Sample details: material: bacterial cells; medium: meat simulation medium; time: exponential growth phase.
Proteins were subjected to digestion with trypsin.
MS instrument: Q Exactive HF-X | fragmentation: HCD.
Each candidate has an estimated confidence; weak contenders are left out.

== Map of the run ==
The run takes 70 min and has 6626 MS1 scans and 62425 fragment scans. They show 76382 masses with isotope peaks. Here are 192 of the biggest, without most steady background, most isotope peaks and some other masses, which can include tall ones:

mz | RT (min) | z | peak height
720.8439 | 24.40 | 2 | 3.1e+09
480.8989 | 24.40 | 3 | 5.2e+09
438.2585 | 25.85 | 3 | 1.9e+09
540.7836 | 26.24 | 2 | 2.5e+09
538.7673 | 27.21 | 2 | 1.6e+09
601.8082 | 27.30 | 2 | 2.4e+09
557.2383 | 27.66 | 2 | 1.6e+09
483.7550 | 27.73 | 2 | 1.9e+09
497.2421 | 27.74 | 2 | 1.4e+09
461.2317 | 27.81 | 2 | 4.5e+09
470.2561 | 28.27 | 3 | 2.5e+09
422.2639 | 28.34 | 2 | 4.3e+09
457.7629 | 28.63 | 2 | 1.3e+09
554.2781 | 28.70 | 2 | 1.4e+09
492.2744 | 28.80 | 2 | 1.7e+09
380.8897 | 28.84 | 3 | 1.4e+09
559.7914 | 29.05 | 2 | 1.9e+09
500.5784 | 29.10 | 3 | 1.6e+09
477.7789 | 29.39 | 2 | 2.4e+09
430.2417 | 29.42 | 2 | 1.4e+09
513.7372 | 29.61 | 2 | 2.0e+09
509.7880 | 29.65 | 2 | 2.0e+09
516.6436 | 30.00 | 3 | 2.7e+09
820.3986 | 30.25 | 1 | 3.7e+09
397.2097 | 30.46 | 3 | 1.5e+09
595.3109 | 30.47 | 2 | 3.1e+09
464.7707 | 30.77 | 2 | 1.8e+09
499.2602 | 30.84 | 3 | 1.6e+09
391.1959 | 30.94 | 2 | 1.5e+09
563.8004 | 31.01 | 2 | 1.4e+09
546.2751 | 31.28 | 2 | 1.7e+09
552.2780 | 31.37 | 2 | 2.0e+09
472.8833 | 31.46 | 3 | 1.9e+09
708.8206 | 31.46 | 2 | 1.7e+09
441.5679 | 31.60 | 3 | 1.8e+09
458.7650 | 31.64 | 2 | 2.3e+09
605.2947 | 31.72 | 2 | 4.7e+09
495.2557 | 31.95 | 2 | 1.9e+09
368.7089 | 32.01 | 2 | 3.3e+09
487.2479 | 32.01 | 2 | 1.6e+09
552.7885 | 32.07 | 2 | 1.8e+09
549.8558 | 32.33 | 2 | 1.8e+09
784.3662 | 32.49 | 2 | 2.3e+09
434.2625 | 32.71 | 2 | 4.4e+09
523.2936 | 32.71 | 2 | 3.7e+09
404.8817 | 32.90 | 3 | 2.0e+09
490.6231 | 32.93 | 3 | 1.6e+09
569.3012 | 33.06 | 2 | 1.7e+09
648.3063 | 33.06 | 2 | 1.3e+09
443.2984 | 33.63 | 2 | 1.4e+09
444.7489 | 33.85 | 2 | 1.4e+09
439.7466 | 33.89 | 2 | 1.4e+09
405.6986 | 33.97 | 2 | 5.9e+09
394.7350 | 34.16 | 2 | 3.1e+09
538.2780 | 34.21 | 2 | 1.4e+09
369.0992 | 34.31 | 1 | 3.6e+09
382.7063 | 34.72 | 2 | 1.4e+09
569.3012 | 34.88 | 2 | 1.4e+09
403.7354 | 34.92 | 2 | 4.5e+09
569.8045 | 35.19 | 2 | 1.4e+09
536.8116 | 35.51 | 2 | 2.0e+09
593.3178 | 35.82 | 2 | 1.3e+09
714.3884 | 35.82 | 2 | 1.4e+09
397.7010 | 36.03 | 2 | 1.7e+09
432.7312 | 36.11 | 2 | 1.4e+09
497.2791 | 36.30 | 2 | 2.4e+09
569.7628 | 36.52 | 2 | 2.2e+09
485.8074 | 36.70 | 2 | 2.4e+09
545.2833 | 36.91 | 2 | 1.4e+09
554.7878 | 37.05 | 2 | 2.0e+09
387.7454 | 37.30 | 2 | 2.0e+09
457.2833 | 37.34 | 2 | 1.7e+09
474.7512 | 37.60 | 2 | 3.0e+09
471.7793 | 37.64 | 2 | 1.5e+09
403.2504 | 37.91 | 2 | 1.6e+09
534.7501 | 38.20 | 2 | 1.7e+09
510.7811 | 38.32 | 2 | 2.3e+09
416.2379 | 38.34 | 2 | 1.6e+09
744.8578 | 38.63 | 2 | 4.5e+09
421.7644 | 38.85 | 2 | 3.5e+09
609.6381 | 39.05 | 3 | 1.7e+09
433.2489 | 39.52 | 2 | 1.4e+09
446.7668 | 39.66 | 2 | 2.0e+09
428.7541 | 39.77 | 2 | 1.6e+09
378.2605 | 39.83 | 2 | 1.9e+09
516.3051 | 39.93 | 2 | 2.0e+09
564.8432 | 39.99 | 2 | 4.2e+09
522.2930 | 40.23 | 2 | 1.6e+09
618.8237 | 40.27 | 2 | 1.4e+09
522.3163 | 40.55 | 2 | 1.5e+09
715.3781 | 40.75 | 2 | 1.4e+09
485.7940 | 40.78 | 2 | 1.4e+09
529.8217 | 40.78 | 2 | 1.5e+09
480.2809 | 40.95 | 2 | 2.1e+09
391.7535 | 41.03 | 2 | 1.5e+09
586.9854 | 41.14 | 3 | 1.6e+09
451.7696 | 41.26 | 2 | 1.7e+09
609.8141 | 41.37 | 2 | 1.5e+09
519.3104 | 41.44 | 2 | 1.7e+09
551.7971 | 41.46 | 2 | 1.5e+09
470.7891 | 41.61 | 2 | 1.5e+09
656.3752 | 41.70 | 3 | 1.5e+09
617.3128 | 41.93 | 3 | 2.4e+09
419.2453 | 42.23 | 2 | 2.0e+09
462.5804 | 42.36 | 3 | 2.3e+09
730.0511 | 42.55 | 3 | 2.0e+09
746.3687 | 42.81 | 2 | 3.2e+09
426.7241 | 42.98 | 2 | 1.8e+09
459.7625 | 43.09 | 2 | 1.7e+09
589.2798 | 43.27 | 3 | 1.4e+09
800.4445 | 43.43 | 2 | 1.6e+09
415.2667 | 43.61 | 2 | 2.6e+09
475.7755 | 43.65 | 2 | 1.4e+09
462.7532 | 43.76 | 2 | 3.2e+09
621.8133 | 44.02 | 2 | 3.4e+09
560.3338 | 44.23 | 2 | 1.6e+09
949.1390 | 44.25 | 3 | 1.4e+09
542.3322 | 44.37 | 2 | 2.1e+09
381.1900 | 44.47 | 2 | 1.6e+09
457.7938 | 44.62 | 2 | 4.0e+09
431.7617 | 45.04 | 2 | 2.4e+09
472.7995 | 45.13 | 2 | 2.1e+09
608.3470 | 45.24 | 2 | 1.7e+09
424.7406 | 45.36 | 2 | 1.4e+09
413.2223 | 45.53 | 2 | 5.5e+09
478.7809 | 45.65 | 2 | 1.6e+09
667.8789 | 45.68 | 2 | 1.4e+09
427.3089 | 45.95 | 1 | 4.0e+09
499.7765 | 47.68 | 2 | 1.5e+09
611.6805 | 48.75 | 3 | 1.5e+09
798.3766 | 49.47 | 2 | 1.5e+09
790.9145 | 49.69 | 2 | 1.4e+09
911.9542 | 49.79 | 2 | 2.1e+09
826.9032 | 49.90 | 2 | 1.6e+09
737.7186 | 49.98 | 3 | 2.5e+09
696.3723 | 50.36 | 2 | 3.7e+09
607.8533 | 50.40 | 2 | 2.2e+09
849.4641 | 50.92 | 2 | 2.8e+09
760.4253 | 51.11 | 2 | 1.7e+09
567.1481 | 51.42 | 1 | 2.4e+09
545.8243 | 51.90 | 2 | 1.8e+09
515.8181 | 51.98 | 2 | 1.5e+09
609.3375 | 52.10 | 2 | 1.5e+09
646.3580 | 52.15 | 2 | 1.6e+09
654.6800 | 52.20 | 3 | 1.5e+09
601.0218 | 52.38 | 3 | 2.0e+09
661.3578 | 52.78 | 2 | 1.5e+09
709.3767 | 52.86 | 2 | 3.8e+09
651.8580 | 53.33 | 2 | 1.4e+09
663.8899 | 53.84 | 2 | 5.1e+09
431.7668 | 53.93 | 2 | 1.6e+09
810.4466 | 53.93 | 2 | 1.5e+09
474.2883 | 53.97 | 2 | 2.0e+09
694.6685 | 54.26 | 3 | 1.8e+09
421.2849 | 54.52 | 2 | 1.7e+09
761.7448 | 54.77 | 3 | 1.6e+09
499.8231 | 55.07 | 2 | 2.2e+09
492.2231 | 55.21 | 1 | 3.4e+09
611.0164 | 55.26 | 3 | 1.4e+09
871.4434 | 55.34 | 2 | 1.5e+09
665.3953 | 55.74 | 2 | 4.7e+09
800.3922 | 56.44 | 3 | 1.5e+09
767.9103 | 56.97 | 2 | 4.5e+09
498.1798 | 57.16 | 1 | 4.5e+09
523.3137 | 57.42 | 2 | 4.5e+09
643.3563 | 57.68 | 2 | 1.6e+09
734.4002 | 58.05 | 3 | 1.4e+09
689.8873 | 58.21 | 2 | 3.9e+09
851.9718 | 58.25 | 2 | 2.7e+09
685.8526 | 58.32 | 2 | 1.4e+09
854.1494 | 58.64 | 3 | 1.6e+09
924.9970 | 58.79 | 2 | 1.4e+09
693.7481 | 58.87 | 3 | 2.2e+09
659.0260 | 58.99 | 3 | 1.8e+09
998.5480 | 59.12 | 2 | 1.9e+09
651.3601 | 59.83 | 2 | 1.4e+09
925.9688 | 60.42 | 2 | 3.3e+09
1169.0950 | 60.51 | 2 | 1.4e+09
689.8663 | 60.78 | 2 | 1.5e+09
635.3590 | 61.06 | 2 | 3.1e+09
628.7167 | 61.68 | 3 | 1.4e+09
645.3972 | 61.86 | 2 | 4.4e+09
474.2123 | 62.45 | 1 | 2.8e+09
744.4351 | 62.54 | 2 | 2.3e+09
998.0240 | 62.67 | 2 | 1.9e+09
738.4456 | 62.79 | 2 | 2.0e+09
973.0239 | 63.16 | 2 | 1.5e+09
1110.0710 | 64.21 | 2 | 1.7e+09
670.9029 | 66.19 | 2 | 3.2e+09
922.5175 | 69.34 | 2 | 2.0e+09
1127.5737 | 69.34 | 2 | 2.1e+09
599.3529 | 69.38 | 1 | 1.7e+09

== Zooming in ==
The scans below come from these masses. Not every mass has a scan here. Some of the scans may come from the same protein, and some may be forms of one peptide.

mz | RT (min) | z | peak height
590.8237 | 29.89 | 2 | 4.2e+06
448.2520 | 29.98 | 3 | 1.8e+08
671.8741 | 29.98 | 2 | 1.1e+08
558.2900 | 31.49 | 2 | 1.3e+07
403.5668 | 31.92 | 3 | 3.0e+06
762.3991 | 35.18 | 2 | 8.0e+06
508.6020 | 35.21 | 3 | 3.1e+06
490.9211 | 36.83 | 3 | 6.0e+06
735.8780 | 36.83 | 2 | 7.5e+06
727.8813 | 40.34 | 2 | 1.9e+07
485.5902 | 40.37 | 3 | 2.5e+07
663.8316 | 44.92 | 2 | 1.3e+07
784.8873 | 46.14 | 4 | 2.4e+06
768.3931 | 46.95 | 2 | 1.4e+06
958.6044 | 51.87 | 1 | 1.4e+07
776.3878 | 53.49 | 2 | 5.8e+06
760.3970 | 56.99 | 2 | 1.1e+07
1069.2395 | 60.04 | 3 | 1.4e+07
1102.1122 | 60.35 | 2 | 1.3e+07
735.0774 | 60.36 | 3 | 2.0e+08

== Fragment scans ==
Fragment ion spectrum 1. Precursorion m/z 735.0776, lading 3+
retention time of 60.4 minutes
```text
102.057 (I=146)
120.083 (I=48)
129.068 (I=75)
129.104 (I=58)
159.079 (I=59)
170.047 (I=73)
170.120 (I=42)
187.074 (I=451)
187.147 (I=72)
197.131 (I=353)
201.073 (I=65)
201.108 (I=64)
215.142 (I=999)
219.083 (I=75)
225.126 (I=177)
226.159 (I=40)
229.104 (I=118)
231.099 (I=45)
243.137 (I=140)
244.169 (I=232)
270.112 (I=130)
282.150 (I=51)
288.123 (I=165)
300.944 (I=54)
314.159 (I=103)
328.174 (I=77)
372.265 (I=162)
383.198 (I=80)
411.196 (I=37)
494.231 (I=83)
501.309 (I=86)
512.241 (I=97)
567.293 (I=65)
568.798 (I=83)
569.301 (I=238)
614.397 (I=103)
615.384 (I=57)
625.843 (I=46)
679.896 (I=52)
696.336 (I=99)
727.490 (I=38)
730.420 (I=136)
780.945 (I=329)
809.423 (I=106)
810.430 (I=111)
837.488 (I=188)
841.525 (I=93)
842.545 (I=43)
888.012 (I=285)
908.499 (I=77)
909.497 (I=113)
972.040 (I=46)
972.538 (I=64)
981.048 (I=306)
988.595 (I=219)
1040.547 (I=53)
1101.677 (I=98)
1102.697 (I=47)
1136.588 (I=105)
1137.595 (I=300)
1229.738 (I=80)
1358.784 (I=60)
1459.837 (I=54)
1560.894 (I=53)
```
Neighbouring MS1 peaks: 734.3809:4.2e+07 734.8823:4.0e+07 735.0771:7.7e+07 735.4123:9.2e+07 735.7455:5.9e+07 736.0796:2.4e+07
Ions assigned:
- a2, 215.142
- int. GE, 187.074
- y13^2+, 780.945
- y17^2+, 981.048
- y15^2+, 888.012
- y2, 244.169
- y8, 988.595
- y14^2+, 837.488
- b2-H2O, 225.126
- int. GET, 288.123
- y3, 372.265
- a1, 102.057
- b2, 243.137
- y12^2+, 730.420
- int. GET-H2O, 270.112
- y5, 614.397
- y9, 1101.677
- b5-H2O, 512.241
- y7, 841.525
- y4, 501.309
- y10, 1229.738
- y17-NH3^2+, 972.538
- y11, 1358.784
- int. GE-CO, 159.079
- y1-H2O, 129.104
- y12, 1459.837
- y13, 1560.894
- y11^2+, 679.896
- b3-H2O, 282.150
- immonium F, 120.083
- y17-H2O^2+, 972.040
- int. ET, 231.099
- y2-H2O, 226.159
- b4-H2O, 411.196
Candidate: EIGETLTTEQIFNLLEKPK (near certain, 99%)
From: Arginine--tRNA ligase (argS, A0AAW9K761)

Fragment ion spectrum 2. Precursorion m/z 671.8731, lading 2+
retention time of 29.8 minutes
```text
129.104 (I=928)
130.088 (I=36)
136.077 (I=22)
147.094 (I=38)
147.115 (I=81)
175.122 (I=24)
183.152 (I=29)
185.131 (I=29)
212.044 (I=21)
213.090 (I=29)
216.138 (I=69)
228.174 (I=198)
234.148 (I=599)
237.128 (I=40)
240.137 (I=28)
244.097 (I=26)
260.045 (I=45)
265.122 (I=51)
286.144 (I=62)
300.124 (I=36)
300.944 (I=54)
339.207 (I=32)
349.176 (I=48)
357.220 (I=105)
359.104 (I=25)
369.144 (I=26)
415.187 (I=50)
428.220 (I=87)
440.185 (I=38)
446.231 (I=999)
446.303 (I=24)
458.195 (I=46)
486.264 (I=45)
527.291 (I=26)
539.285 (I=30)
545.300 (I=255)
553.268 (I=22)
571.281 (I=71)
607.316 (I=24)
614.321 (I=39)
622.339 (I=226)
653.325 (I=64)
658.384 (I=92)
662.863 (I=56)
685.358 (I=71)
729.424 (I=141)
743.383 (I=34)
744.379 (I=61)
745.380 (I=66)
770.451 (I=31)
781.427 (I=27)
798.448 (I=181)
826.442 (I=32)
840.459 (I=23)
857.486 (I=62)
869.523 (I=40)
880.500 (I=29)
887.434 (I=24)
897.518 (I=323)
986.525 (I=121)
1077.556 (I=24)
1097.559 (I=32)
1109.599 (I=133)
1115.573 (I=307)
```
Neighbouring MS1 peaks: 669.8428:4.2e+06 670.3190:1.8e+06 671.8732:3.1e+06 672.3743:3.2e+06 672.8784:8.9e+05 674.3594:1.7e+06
Ions assigned:
- y4, 446.231
- y1-H2O, 129.104
- y2, 234.148
- b8, 897.518
- y10, 1115.573
- y5, 545.300
- y11^2+, 622.339
- b2, 228.174
- b7, 798.448
- y7, 729.424
- b10, 1109.599
- y9, 986.525
- b3, 357.220
- y6, 658.384
- y4-H2O, 428.220
- y1, 147.115
- b6, 685.358
- y2-H2O, 216.138
- y8, 857.486
- precursor-H2O^2+, 662.863
- y3, 349.176
- int. EEQA, 458.195
- b4, 486.264
- a8, 869.523
- b5, 614.321
- y1-NH3, 130.088
- int. PDS, 300.124
- b3-H2O, 339.207
- y10-H2O, 1097.559
- a7, 770.451
- int. PD, 213.090
- int. AI, 185.131
- b7-NH3, 781.427
- y5-H2O, 527.291
- y8-NH3, 840.459
Candidate: VKEEQAIVPDSK (near certain, 99%)
From: Lipoprotein (RAK27_10515, A0AAW9K2Y8)

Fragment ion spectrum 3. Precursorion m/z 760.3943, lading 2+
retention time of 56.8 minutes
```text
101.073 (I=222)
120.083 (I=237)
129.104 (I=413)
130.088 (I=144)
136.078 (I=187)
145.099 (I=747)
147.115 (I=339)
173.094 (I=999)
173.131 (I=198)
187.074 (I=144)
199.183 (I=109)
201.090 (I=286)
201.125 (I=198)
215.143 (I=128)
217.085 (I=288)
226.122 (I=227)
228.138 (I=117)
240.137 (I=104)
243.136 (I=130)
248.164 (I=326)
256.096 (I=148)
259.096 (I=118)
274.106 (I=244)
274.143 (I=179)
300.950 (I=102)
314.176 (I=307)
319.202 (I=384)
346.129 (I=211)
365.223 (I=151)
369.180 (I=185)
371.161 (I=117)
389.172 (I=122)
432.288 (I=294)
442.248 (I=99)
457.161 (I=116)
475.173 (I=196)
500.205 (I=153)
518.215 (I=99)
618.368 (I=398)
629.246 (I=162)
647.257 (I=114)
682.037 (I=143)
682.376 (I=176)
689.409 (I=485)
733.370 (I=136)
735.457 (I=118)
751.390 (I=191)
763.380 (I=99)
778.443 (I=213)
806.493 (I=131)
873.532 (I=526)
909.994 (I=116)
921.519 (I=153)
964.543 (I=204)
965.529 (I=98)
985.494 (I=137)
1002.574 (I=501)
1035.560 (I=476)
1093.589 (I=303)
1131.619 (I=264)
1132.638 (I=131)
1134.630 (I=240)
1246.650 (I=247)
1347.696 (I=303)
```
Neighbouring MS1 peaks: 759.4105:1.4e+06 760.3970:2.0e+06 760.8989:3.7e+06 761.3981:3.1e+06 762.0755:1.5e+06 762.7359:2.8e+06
Ions assigned:
- b2, 173.094
- a2, 145.099
- y8, 873.532
- y9, 1002.574
- y6, 689.409
- y1-H2O, 129.104
- y5, 618.368
- y3, 319.202
- y1, 147.115
- y2, 248.164
- int. EIA, 314.176
- y12, 1347.696
- y4, 432.288
- int. TD, 217.085
- y10, 1131.619
- y11, 1246.650
- int. TDE, 346.129
- int. TDEE, 475.173
- precursor-H2O^2+, 751.390
- b3, 274.143
- b6-H2O, 629.246
- b5-H2O, 500.205
- y1-NH3, 130.088
- int. EI, 243.136
- int. EI-CO, 215.143
- b4, 389.172
- int. EE, 259.096
- b4-H2O, 371.161
- b6, 647.257
- int. IAAW, 442.248
- b5, 518.215
Candidate: TATDEEIAAWLATK (near certain, 99%)
From: Lipoprotein (RAK27_10515, A0AAW9K2Y8)

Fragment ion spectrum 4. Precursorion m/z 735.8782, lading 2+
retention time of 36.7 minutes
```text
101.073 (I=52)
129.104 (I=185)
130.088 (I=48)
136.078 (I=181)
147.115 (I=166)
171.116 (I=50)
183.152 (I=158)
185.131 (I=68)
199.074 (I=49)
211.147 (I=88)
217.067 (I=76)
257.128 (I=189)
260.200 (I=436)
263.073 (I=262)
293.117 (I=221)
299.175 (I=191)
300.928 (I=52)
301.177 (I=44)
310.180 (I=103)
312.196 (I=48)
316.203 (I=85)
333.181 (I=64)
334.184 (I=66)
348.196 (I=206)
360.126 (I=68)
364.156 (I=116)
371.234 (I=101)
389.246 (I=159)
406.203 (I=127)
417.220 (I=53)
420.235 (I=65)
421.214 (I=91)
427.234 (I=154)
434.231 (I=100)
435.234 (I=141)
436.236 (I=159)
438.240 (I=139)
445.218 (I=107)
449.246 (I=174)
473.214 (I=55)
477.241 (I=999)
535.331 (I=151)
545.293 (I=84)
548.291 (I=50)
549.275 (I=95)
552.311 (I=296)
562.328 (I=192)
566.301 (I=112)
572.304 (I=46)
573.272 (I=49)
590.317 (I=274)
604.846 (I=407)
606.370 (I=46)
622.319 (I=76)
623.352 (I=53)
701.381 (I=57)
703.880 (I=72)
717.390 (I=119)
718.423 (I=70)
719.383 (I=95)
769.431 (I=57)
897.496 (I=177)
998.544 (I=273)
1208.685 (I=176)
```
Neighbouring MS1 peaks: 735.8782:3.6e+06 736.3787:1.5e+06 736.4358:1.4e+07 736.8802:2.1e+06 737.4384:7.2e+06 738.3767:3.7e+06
Ions assigned:
- y11^2+, 604.846
- y9, 998.544
- b2, 263.073
- y1-H2O, 129.104
- immonium Y, 136.078
- y8, 897.496
- y11, 1208.685
- y1, 147.115
- y4, 535.331
- a4, 445.218
- precursor-CH4SO^2+, 703.880
- b3, 360.126
- y6, 769.431
- b4, 473.214
- b2-CH4SO, 199.074
- y1-NH3, 130.088
- int. PIT, 312.196
- y5, 606.370
Candidate: M(ox)DPITGAYAPYKK (near certain, 99%)
From: Lipoprotein (RAK27_10515, A0AAW9K2Y8)

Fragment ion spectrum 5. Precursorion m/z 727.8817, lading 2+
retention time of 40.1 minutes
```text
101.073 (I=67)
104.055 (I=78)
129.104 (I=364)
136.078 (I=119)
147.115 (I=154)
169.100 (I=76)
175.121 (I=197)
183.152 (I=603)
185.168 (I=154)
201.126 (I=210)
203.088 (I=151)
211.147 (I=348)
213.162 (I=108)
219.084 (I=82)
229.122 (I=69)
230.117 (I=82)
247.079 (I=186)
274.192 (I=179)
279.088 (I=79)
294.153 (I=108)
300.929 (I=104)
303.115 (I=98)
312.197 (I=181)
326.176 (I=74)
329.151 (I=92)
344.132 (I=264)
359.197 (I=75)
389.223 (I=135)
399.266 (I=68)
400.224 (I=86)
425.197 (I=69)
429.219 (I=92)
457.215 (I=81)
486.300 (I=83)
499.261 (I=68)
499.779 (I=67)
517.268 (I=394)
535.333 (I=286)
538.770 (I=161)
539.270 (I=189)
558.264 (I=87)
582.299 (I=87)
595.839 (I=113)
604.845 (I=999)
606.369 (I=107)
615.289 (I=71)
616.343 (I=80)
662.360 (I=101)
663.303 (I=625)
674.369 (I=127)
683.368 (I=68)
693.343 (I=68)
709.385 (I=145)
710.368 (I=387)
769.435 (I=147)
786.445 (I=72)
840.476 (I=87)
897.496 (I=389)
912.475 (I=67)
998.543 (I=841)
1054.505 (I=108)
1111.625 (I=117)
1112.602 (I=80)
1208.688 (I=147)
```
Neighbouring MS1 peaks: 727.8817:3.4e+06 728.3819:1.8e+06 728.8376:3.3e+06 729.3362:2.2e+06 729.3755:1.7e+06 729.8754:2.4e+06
Against scan 4, the neutral mass is about 15.99 Da lighter. Recurring here: scan 4's y1, y4, y5, y6, y8, y9, y11 and y11^2+. Moved by the same mass: that scan's b2 to 247.079, b3 to 344.132, b4 to 457.215.
Ions assigned:
- y11^2+, 604.845
- y9, 998.543
- y8, 897.496
- y1-H2O, 129.104
- y4, 535.333
- b3, 344.132
- b2, 247.079
- int. PIT, 312.197
- y1, 147.115
- y6, 769.435
- y11, 1208.688
- int. PYK, 389.223
- immonium Y, 136.078
- y10, 1111.625
- y11-H2O^2+, 595.839
- y5, 606.369
- y12^2+, 662.360
- a4, 429.219
- b5, 558.264
- y7, 840.476
- a2, 219.084
- int. TGA, 230.117
- b4, 457.215
- immonium M, 104.055
- int. DPI, 326.176
- b6, 615.289
- y9^2+, 499.779
Candidate: MDPITGAYAPYKK (near certain, 99%)
From: Lipoprotein (RAK27_10515, A0AAW9K2Y8)

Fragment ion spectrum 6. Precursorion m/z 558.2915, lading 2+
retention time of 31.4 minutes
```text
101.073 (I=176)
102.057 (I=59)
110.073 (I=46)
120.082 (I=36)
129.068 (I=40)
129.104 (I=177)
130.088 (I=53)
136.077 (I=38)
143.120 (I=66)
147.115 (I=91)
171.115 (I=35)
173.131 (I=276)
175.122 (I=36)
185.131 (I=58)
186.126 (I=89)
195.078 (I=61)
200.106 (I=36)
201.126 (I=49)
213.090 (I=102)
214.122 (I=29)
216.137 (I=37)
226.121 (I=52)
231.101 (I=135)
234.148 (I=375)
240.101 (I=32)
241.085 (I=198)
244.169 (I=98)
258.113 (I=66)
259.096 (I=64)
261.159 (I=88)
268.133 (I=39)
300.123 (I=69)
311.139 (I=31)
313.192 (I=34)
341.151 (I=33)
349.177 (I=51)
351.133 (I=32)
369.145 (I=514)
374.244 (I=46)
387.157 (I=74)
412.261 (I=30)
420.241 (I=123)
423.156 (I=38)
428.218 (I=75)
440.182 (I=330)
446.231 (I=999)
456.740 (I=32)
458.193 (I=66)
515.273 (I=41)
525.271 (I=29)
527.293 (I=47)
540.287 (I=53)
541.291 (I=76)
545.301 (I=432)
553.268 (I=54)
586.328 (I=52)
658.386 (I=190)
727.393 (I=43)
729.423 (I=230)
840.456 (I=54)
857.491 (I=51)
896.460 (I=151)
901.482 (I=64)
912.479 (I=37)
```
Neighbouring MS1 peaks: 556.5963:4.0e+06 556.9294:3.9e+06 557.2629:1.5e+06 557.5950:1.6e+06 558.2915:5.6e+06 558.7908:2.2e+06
Compared with scan 2, this peptide measures about 227.16 Da lighter. Shared peaks include that scan's y1, y2, y3, y4, y5, y6, y7 and y8. Moved by the same mass: scan 2's b4 to 259.096 (b2 here), b5 to 387.157 (b3 here), b6 to 458.193 (b4 here).
Ions assigned:
- y4, 446.231
- b3-H2O, 369.145
- y5, 545.301
- y2, 234.148
- b4-H2O, 440.182
- y7, 729.423
- b2-H2O, 241.085
- y6, 658.386
- y1-H2O, 129.104
- immonium Q, 101.073
- a2, 231.101
- y8-H2O^2+, 420.241
- int. PD, 213.090
- y1, 147.115
- y4-H2O, 428.218
- b3, 387.157
- int. PDS, 300.123
- b4, 458.193
- int. EQ, 258.113
- b2, 259.096
- a1, 102.057
- int. AI, 185.131
- y8-NH3, 840.456
- b5-H2O, 553.268
- y1-NH3, 130.088
- y8, 857.491
- y3, 349.177
- y5-H2O, 527.293
- y2-H2O, 216.137
- int. QA, 200.106
- int. QAI, 313.192
- int. EQ-H2O, 240.101
- int. QAIV, 412.261
Candidate: EEQAIVPDSK (near certain, 99%)
From: Lipoprotein (RAK27_10515, A0AAW9K2Y8)

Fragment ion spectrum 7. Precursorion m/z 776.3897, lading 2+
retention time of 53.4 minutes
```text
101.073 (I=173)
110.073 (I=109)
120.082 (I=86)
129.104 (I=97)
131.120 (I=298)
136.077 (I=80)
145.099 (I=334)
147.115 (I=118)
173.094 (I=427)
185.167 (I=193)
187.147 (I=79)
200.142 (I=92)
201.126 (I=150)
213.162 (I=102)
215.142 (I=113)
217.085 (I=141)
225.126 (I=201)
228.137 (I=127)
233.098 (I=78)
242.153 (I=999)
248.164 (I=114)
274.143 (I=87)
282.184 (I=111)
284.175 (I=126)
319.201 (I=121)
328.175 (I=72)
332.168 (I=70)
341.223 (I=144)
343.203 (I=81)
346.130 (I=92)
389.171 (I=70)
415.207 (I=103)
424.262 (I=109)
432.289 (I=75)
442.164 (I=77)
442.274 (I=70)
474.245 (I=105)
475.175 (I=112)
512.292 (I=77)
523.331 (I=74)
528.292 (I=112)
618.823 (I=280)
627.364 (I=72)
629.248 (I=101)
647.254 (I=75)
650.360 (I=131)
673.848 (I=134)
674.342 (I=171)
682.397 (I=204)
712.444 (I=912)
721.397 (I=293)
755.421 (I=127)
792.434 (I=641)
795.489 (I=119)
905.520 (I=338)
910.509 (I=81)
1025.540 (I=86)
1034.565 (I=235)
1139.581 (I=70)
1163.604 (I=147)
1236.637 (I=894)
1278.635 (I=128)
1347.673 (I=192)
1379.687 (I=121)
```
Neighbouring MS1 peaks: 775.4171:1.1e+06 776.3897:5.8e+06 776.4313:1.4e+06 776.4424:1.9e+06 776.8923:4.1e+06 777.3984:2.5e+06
Against scan 3, this peptide measures about 31.99 Da heavier. Shared peaks include scan 3's b2, b3, b4, b6, y1, y2, y3 and y4. Moved by the same mass: that scan's y5 to 650.360, y6 to 721.397, y8 to 905.520, y9 to 1034.565, y10 to 1163.604.
Ions assigned:
- y7, 792.434
- b2, 173.094
- y8, 905.520
- a2, 145.099
- y6, 721.397
- y9, 1034.565
- y10, 1163.604
- y5, 650.360
- y11, 1278.635
- y3, 319.201
- y12, 1379.687
- y1, 147.115
- y2, 248.164
- int. TDEE, 475.175
- b6-H2O, 629.248
- y1-H2O, 129.104
- int. TDE, 346.130
- b3, 274.143
- y4, 432.289
- b6, 647.254
- b4, 389.171
Candidate: TATDEEIAAW(diox)LATK (very likely, 90%)
From: Lipoprotein (RAK27_10515, A0AAW9K2Y8)

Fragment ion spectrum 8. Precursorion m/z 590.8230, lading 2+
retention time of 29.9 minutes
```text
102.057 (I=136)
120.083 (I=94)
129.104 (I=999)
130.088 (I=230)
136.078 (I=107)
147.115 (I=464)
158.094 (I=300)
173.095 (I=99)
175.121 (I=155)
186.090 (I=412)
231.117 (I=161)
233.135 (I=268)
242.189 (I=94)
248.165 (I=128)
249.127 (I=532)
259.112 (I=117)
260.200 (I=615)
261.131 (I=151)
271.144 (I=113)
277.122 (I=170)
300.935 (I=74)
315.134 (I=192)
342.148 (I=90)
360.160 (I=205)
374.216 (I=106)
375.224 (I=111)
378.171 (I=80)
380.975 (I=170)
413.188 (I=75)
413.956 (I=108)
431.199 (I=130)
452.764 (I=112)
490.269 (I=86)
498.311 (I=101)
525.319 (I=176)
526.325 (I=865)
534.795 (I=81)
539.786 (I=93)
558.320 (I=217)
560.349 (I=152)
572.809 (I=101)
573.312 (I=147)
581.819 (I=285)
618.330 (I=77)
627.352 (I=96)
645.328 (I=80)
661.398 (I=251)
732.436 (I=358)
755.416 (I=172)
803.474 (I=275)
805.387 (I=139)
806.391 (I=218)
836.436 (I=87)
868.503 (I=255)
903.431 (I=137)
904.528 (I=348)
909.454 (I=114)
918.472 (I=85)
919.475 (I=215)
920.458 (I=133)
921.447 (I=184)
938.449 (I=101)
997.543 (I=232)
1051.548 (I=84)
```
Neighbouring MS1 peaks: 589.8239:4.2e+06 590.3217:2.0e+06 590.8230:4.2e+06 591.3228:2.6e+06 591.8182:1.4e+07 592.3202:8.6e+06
Ions assigned:
- y1-H2O, 129.104
- y2, 260.200
- a2, 249.127
- y1, 147.115
- y7, 732.436
- y9, 904.528
- precursor-H2O^2+, 581.819
- y8, 803.474
- y6, 661.398
- y1-NH3, 130.088
- b3-H2O, 360.160
- b9, 921.447
- b2, 277.122
- y5, 560.349
- b9-H2O, 903.431
- a1, 102.057
- b4-H2O, 431.199
- b2-H2O, 259.112
- y9^2+, 452.764
- y3, 375.224
- int. TA, 173.095
- y2-H2O, 242.189
- immonium F, 120.083
- b3, 378.171
Candidate: EFTAATGKDIK (near certain, 99%)
From: Lipoprotein (RAK27_10515, A0AAW9K2Y8)

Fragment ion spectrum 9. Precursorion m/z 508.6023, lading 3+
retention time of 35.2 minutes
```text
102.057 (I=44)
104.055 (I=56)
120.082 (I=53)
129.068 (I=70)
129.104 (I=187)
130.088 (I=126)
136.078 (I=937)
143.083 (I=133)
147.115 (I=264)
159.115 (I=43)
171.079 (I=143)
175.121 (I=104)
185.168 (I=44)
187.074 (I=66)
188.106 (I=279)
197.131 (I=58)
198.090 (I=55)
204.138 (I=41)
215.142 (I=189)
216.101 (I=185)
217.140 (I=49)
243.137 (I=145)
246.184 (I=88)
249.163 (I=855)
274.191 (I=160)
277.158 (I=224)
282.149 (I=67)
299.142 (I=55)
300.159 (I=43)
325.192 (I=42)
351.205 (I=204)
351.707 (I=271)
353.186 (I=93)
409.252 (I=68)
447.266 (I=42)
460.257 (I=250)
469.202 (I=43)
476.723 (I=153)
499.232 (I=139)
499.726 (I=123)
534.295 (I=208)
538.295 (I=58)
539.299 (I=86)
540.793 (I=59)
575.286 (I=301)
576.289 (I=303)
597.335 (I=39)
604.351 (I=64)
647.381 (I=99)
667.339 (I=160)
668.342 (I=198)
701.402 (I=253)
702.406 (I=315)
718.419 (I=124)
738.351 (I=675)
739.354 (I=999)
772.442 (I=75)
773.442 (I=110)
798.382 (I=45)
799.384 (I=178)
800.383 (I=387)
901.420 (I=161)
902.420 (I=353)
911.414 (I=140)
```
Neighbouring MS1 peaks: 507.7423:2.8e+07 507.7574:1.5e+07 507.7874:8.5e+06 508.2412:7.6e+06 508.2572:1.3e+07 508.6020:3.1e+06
Ions assigned:
- y1, 147.115
- y1-NH3, 130.088
- y11^2+, 540.793
- immonium F, 120.082
- y2, 204.138
- y12^2+, 597.335
Candidate: NSELAGKEFTAATGK (very likely, 90%)
From: Lipoprotein (RAK27_10515, A0AAW9K2Y8)

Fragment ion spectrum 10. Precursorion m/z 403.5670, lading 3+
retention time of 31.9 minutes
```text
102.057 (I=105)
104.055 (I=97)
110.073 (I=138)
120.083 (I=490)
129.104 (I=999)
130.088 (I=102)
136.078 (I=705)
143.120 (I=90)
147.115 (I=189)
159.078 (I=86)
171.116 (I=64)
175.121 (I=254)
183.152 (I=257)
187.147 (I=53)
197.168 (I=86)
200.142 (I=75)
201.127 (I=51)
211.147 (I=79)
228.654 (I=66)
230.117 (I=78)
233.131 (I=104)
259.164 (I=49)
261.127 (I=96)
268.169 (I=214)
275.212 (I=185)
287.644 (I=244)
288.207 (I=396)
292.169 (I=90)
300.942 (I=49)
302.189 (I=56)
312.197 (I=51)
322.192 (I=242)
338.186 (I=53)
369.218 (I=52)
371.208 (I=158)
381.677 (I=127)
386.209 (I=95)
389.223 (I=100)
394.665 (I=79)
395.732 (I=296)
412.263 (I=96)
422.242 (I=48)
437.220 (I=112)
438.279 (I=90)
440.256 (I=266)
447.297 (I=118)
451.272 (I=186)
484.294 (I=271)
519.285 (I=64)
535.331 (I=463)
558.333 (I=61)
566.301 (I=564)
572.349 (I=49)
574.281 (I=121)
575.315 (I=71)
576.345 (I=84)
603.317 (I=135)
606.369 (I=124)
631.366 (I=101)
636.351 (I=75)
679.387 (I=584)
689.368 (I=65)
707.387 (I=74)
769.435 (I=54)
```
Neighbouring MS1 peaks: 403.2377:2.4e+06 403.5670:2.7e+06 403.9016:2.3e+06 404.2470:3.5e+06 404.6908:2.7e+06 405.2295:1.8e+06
Relative to scan 5, this peptide measures about 246.07 Da lighter. Shared peaks include that scan's y1, y4, y5 and y6. Shifted by that mass: that scan's b4 to 211.147 (b2 here), b5 to 312.197 (b3 here), b6 to 369.218 (b4 here).
Ions assigned:
- y1-H2O, 129.104
- immonium Y, 136.078
- y4, 535.331
- b5, 440.256
- a2, 183.152
- y4^2+, 268.169
- y1, 147.115
- y2, 275.212
- b6, 603.317
- y5, 606.369
- y1-NH3, 130.088
- int. PYK, 389.223
- a5, 412.263
- y3, 438.279
- b2, 211.147
- int. TGA, 230.117
- y6, 769.435
- b4, 369.218
- b3, 312.197
- b5-H2O, 422.242
Candidate: PITGAYAPYKK (near certain, 99%)
From: Lipoprotein (RAK27_10515, A0AAW9K2Y8)

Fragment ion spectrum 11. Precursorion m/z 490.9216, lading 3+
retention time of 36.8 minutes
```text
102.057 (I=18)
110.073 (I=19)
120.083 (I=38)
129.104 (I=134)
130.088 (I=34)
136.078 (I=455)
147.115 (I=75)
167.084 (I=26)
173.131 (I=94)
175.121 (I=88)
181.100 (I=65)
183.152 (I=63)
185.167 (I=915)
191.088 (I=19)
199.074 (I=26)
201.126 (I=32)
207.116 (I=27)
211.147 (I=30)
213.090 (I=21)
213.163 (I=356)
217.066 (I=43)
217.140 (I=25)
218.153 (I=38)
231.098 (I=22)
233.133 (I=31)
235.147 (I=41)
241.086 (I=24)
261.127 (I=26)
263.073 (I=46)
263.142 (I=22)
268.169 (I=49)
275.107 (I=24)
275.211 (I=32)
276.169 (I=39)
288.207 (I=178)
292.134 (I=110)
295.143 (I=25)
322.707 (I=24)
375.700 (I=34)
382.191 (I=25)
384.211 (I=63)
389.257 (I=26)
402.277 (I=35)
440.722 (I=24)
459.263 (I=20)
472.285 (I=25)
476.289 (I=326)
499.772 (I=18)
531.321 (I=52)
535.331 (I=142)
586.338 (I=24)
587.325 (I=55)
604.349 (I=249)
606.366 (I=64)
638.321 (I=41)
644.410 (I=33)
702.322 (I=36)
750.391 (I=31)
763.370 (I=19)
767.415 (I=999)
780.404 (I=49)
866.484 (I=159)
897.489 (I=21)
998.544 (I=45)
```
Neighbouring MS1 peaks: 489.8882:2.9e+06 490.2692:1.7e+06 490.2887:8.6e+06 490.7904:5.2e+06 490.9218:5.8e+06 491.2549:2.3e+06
Same neutral mass as scan 4, in a different charge state and at about the same time. Shared peaks include scan 4's b2, y1, y4, y5, y8 and y9.
Ions assigned:
- immonium Y, 136.078
- y4, 535.331
- y1-H2O, 129.104
- y1, 147.115
- y5, 606.366
- y4^2+, 268.169
- b2, 263.073
- y9, 998.544
- b7-CH4SO, 638.321
- b7, 702.322
- y1-NH3, 130.088
- y2, 275.211
- b2-CH4SO, 199.074
- y8, 897.489
- y9^2+, 499.772
Candidate: M(ox)DPITGAYAPYKK (near certain, 99%)
From: Lipoprotein (RAK27_10515, A0AAW9K2Y8)
Probably mixed in: IVYQSLTR, charge 2, m/z 490.29; its peaks: y1 175.121, b2 213.163, y2 276.169, y3 389.257, y4 476.289, y5 604.349, y6 767.415, y7 866.484

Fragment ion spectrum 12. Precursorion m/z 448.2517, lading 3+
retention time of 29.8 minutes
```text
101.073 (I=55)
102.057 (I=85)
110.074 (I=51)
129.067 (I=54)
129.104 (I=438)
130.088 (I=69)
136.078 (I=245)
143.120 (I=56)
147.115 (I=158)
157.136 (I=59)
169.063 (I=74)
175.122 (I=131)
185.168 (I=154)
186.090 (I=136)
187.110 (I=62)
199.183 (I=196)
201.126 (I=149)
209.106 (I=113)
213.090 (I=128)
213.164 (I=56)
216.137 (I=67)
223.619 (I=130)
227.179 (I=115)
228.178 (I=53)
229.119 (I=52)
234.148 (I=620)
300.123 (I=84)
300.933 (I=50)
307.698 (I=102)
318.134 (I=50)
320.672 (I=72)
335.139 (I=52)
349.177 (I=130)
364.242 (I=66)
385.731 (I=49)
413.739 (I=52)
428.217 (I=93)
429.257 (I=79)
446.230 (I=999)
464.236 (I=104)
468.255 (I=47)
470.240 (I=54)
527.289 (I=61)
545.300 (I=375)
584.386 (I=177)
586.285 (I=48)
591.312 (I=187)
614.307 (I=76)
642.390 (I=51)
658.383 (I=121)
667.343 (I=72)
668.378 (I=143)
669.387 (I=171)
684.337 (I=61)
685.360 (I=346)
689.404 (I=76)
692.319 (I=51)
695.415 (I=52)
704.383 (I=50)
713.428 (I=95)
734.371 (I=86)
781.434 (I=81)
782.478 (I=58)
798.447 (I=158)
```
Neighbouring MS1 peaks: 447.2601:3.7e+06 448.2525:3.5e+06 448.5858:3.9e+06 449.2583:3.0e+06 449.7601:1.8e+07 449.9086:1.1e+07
The same neutral mass as scan 2, in a different charge state and at about the same time. Recurring here: that scan's b6, b7, y1, y2, y3, y4, y5 and y6.
Ions assigned:
- y4, 446.230
- y2, 234.148
- y1-H2O, 129.104
- y5, 545.300
- b6, 685.360
- b7, 798.447
- y1, 147.115
- int. IV-CO, 185.168
- y4^2+, 223.619
- y3, 349.177
- int. PD, 213.090
- y6, 658.383
- y4-H2O, 428.217
- immonium E, 102.057
- int. PDS, 300.123
- b6-H2O, 667.343
- y1-NH3, 130.088
- y2-H2O, 216.137
- y5-H2O, 527.289
- int. IV, 213.164
- immonium Q, 101.073
- b4-H2O, 468.255
Candidate: VKEEQAIVPDSK (near certain, 99%)
From: Lipoprotein (RAK27_10515, A0AAW9K2Y8)

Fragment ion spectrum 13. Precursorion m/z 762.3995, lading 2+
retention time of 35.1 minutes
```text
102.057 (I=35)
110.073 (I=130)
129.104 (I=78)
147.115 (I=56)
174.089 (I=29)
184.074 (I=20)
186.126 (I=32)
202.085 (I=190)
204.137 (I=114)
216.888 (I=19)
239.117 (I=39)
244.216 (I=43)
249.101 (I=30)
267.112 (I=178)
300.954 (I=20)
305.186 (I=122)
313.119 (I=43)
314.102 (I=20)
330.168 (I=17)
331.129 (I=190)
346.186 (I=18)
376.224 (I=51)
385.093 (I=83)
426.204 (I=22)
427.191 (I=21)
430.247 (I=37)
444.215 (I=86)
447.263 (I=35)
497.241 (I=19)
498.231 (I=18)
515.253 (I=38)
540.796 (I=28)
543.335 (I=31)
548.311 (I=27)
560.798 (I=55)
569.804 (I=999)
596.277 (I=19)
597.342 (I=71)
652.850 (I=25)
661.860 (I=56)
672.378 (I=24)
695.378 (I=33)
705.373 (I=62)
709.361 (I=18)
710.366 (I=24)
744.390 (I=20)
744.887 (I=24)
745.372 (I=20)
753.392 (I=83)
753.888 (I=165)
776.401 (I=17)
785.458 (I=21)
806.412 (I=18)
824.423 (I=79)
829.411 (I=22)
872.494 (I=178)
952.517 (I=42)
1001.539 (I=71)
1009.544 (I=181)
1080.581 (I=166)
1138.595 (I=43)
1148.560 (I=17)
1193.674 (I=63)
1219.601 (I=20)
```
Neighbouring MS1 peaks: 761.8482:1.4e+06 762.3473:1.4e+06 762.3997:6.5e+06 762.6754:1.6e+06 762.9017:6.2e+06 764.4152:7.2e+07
Same neutral mass as scan 9, in a different charge state and at about the same time. Recurring here: scan 9's y1, y2, y11^2+ and y12^2+.
Ions assigned:
- b2, 202.085
- b3, 331.129
- y10, 1009.544
- y11, 1080.581
- precursor-NH3^2+, 753.888
- y3, 305.186
- y2, 204.137
- b4, 444.215
- precursor-H2O^2+, 753.392
- y8, 824.423
- y1-H2O, 129.104
- y12^2+, 597.342
- y12, 1193.674
- y14^2+, 705.373
- y13^2+, 661.860
- y1, 147.115
- y4, 376.224
- b3-H2O, 313.119
- y9, 952.517
- b5, 515.253
- immonium E, 102.057
- y5, 447.263
- y7, 695.378
- y2-H2O, 186.126
- a2, 174.089
- y11^2+, 540.796
- y6, 548.311
- y13-H2O^2+, 652.850
- b4-H2O, 426.204
- b8, 829.411
- b4-NH3, 427.191
- b2-H2O, 184.074
- b12, 1219.601
- b3-NH3, 314.102
- b5-H2O, 497.241
- b5-NH3, 498.231
- y8-H2O, 806.412
- int. SEL, 330.168
Candidate: NSELAGKEFTAATGK (near certain, 99%)
From: Lipoprotein (RAK27_10515, A0AAW9K2Y8)

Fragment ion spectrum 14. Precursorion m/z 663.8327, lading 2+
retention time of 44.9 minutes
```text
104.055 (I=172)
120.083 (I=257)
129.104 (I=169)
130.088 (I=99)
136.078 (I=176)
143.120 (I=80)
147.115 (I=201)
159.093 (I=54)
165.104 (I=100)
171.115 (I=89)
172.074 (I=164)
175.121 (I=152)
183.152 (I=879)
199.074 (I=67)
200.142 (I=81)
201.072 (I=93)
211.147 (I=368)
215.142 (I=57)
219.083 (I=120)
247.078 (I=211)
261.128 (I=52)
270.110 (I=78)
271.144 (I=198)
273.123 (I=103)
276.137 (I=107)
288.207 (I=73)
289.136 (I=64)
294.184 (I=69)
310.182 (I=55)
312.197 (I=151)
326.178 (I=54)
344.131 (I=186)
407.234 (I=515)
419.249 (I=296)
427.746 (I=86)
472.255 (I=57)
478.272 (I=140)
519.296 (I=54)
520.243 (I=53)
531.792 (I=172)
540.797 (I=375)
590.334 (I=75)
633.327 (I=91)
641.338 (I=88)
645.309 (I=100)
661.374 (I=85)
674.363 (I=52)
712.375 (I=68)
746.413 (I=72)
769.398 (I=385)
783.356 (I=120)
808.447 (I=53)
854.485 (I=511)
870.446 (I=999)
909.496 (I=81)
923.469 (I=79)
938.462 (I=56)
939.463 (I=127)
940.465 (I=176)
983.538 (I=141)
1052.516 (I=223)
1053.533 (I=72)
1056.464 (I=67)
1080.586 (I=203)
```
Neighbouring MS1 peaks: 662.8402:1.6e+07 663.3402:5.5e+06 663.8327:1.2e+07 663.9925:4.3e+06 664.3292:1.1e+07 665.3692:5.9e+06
Against scan 5, this peptide measures about 128.10 Da lighter. The peaks in common include that scan's b2, b3 and y1. Moved by the same mass: scan 5's y4 to 407.234 (y3 here), y5 to 478.272 (y4 here), y6 to 641.338 (y5 here), y7 to 712.375 (y6 here), y8 to 769.398 (y7 here).
Ions assigned:
- y8, 870.446
- int. PI-CO, 183.152
- y3, 407.234
- y7, 769.398
- y10^2+, 540.797
- int. PI, 211.147
- b2, 247.078
- y10, 1080.586
- y1, 147.115
- b3, 344.131
- immonium Y, 136.078
- immonium M, 104.055
- y10-H2O^2+, 531.792
- y1-H2O, 129.104
- int. PIT, 312.197
- y9, 983.538
- y4, 478.272
- a2, 219.083
- y1-NH3, 130.088
- y5, 641.338
- int. PIT-H2O, 294.184
- y6, 712.375
- int. IT, 215.142
- y2, 310.182
- int. DPI, 326.178
- int. PY, 261.128
Candidate: MDPITGAYAPYK (near certain, 99%)
From: Lipoprotein (RAK27_10515, A0AAW9K2Y8)
Probably mixed in: FQEDFAAAATTR, charge 2, m/z 664.33; its peaks: y1 175.121, b2 276.137, y5 519.296, y6 590.334, y7 661.374, y8 808.447, y9 923.469, y10 1052.516

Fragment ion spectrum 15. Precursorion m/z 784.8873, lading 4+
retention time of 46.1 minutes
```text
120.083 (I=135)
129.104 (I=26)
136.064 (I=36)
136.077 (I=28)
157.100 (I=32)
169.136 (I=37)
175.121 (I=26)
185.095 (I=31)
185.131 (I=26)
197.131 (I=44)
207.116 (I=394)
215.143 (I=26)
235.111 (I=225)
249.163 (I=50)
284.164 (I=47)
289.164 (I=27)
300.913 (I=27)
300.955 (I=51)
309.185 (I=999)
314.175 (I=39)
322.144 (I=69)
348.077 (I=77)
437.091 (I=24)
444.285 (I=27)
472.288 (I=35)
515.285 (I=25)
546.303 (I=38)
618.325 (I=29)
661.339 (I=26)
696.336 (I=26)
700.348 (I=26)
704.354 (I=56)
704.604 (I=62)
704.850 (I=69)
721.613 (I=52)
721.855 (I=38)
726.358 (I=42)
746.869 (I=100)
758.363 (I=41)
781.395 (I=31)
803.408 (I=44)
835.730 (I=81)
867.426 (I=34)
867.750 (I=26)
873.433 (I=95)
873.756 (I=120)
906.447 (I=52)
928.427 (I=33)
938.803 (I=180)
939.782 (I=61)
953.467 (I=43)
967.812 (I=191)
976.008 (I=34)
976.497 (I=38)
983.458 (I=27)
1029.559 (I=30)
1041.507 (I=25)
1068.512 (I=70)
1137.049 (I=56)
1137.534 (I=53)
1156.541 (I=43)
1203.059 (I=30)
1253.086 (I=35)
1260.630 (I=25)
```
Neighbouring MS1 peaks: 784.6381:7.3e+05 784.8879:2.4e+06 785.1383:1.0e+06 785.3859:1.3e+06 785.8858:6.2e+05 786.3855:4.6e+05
Ions assigned: no assignments
Candidate: unassigned

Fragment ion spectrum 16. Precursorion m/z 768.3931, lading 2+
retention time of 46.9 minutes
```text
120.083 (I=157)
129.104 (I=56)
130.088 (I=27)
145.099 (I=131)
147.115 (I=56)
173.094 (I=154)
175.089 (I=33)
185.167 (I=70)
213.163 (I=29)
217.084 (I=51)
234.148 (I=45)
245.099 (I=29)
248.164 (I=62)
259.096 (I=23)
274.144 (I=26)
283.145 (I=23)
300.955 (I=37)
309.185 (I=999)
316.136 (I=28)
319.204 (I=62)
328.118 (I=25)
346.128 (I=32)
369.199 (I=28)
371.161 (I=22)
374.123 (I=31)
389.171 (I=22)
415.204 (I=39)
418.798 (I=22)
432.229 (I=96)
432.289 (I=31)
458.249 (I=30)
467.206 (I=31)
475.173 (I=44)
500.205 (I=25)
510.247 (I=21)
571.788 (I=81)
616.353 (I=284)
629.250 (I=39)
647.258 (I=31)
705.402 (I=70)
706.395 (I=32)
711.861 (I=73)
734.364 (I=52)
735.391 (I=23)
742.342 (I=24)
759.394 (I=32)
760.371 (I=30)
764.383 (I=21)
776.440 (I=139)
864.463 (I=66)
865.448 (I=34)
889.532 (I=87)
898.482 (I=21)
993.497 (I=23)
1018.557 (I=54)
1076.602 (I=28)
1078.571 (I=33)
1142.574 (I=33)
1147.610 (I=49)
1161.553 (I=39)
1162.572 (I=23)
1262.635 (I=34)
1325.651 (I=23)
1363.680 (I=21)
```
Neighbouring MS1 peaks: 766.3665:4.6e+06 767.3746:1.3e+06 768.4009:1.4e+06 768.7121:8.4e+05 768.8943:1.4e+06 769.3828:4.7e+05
Relative to scan 3, this peptide measures about 16.00 Da heavier. Shared peaks include scan 3's b2, b3, b4, b6, y1, y2, y3 and y4. Moved by the same mass: scan 3's y6 to 705.402, y8 to 889.532, y9 to 1018.557, y10 to 1147.610, y11 to 1262.635.
Ions assigned:
- y5-H2O, 616.353
- b2, 173.094
- y7, 776.440
- a2, 145.099
- y8, 889.532
- y6, 705.402
- y2, 248.164
- y3, 319.204
- y1, 147.115
- y1-H2O, 129.104
- y9, 1018.557
- y10, 1147.610
- int. TDEE, 475.173
- b6-H2O, 629.250
- y11, 1262.635
- int. TDE, 346.128
- y7-NH3, 759.394
- b6, 647.258
- y4, 432.289
- int. DEE, 374.123
- int. IAAW(ox), 458.249
- y1-NH3, 130.088
- b3, 274.144
- b5-H2O, 500.205
- int. TDE-H2O, 328.118
- b7-H2O, 742.342
- b4, 389.171
- b4-H2O, 371.161
- y12, 1363.680
Candidate: TATDEEIAAW(ox)LATK (likely, 75%)
From: Lipoprotein (RAK27_10515, A0AAW9K2Y8), if the peptide is right

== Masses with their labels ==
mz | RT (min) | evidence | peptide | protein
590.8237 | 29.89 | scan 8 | EFTAATGKDIK | Lipoprotein (A0AAW9K2Y8)
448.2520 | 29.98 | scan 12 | VKEEQAIVPDSK | Lipoprotein (A0AAW9K2Y8)
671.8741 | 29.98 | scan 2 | VKEEQAIVPDSK | Lipoprotein (A0AAW9K2Y8)
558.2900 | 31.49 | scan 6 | EEQAIVPDSK | Lipoprotein (A0AAW9K2Y8)
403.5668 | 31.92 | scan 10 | PITGAYAPYKK | Lipoprotein (A0AAW9K2Y8)
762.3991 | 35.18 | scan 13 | NSELAGKEFTAATGK | Lipoprotein (A0AAW9K2Y8)
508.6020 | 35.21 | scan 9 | NSELAGKEFTAATGK | Lipoprotein (A0AAW9K2Y8)
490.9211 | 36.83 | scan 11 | M(ox)DPITGAYAPYKK | Lipoprotein (A0AAW9K2Y8)
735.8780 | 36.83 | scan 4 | M(ox)DPITGAYAPYKK | Lipoprotein (A0AAW9K2Y8)
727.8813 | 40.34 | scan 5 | MDPITGAYAPYKK | Lipoprotein (A0AAW9K2Y8)
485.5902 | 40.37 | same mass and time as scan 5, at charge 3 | MDPITGAYAPYKK | Lipoprotein (A0AAW9K2Y8)
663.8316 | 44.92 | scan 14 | MDPITGAYAPYK | Lipoprotein (A0AAW9K2Y8)
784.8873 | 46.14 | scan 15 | not assigned | -
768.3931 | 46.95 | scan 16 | TATDEEIAAW(ox)LATK (uncertain) | Lipoprotein (A0AAW9K2Y8), if the peptide is right
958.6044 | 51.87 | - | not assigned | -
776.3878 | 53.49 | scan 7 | TATDEEIAAW(diox)LATK | Lipoprotein (A0AAW9K2Y8)
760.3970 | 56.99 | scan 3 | TATDEEIAAWLATK | Lipoprotein (A0AAW9K2Y8)
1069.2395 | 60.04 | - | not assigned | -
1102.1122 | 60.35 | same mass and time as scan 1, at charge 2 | EIGETLTTEQIFNLLEKPK | argS
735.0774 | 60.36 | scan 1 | EIGETLTTEQIFNLLEKPK | argS

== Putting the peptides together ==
- Scans 2, 3, 4, 5, 6, 7, 8, 9, 10, 11, 12, 13 and 14: 8 peptides of Lipoprotein (RAK27_10515, A0AAW9K2Y8). These scans cover residues 196-207, 213-244 and 343-355 of its 355 residues. Scan 16 may belong here too.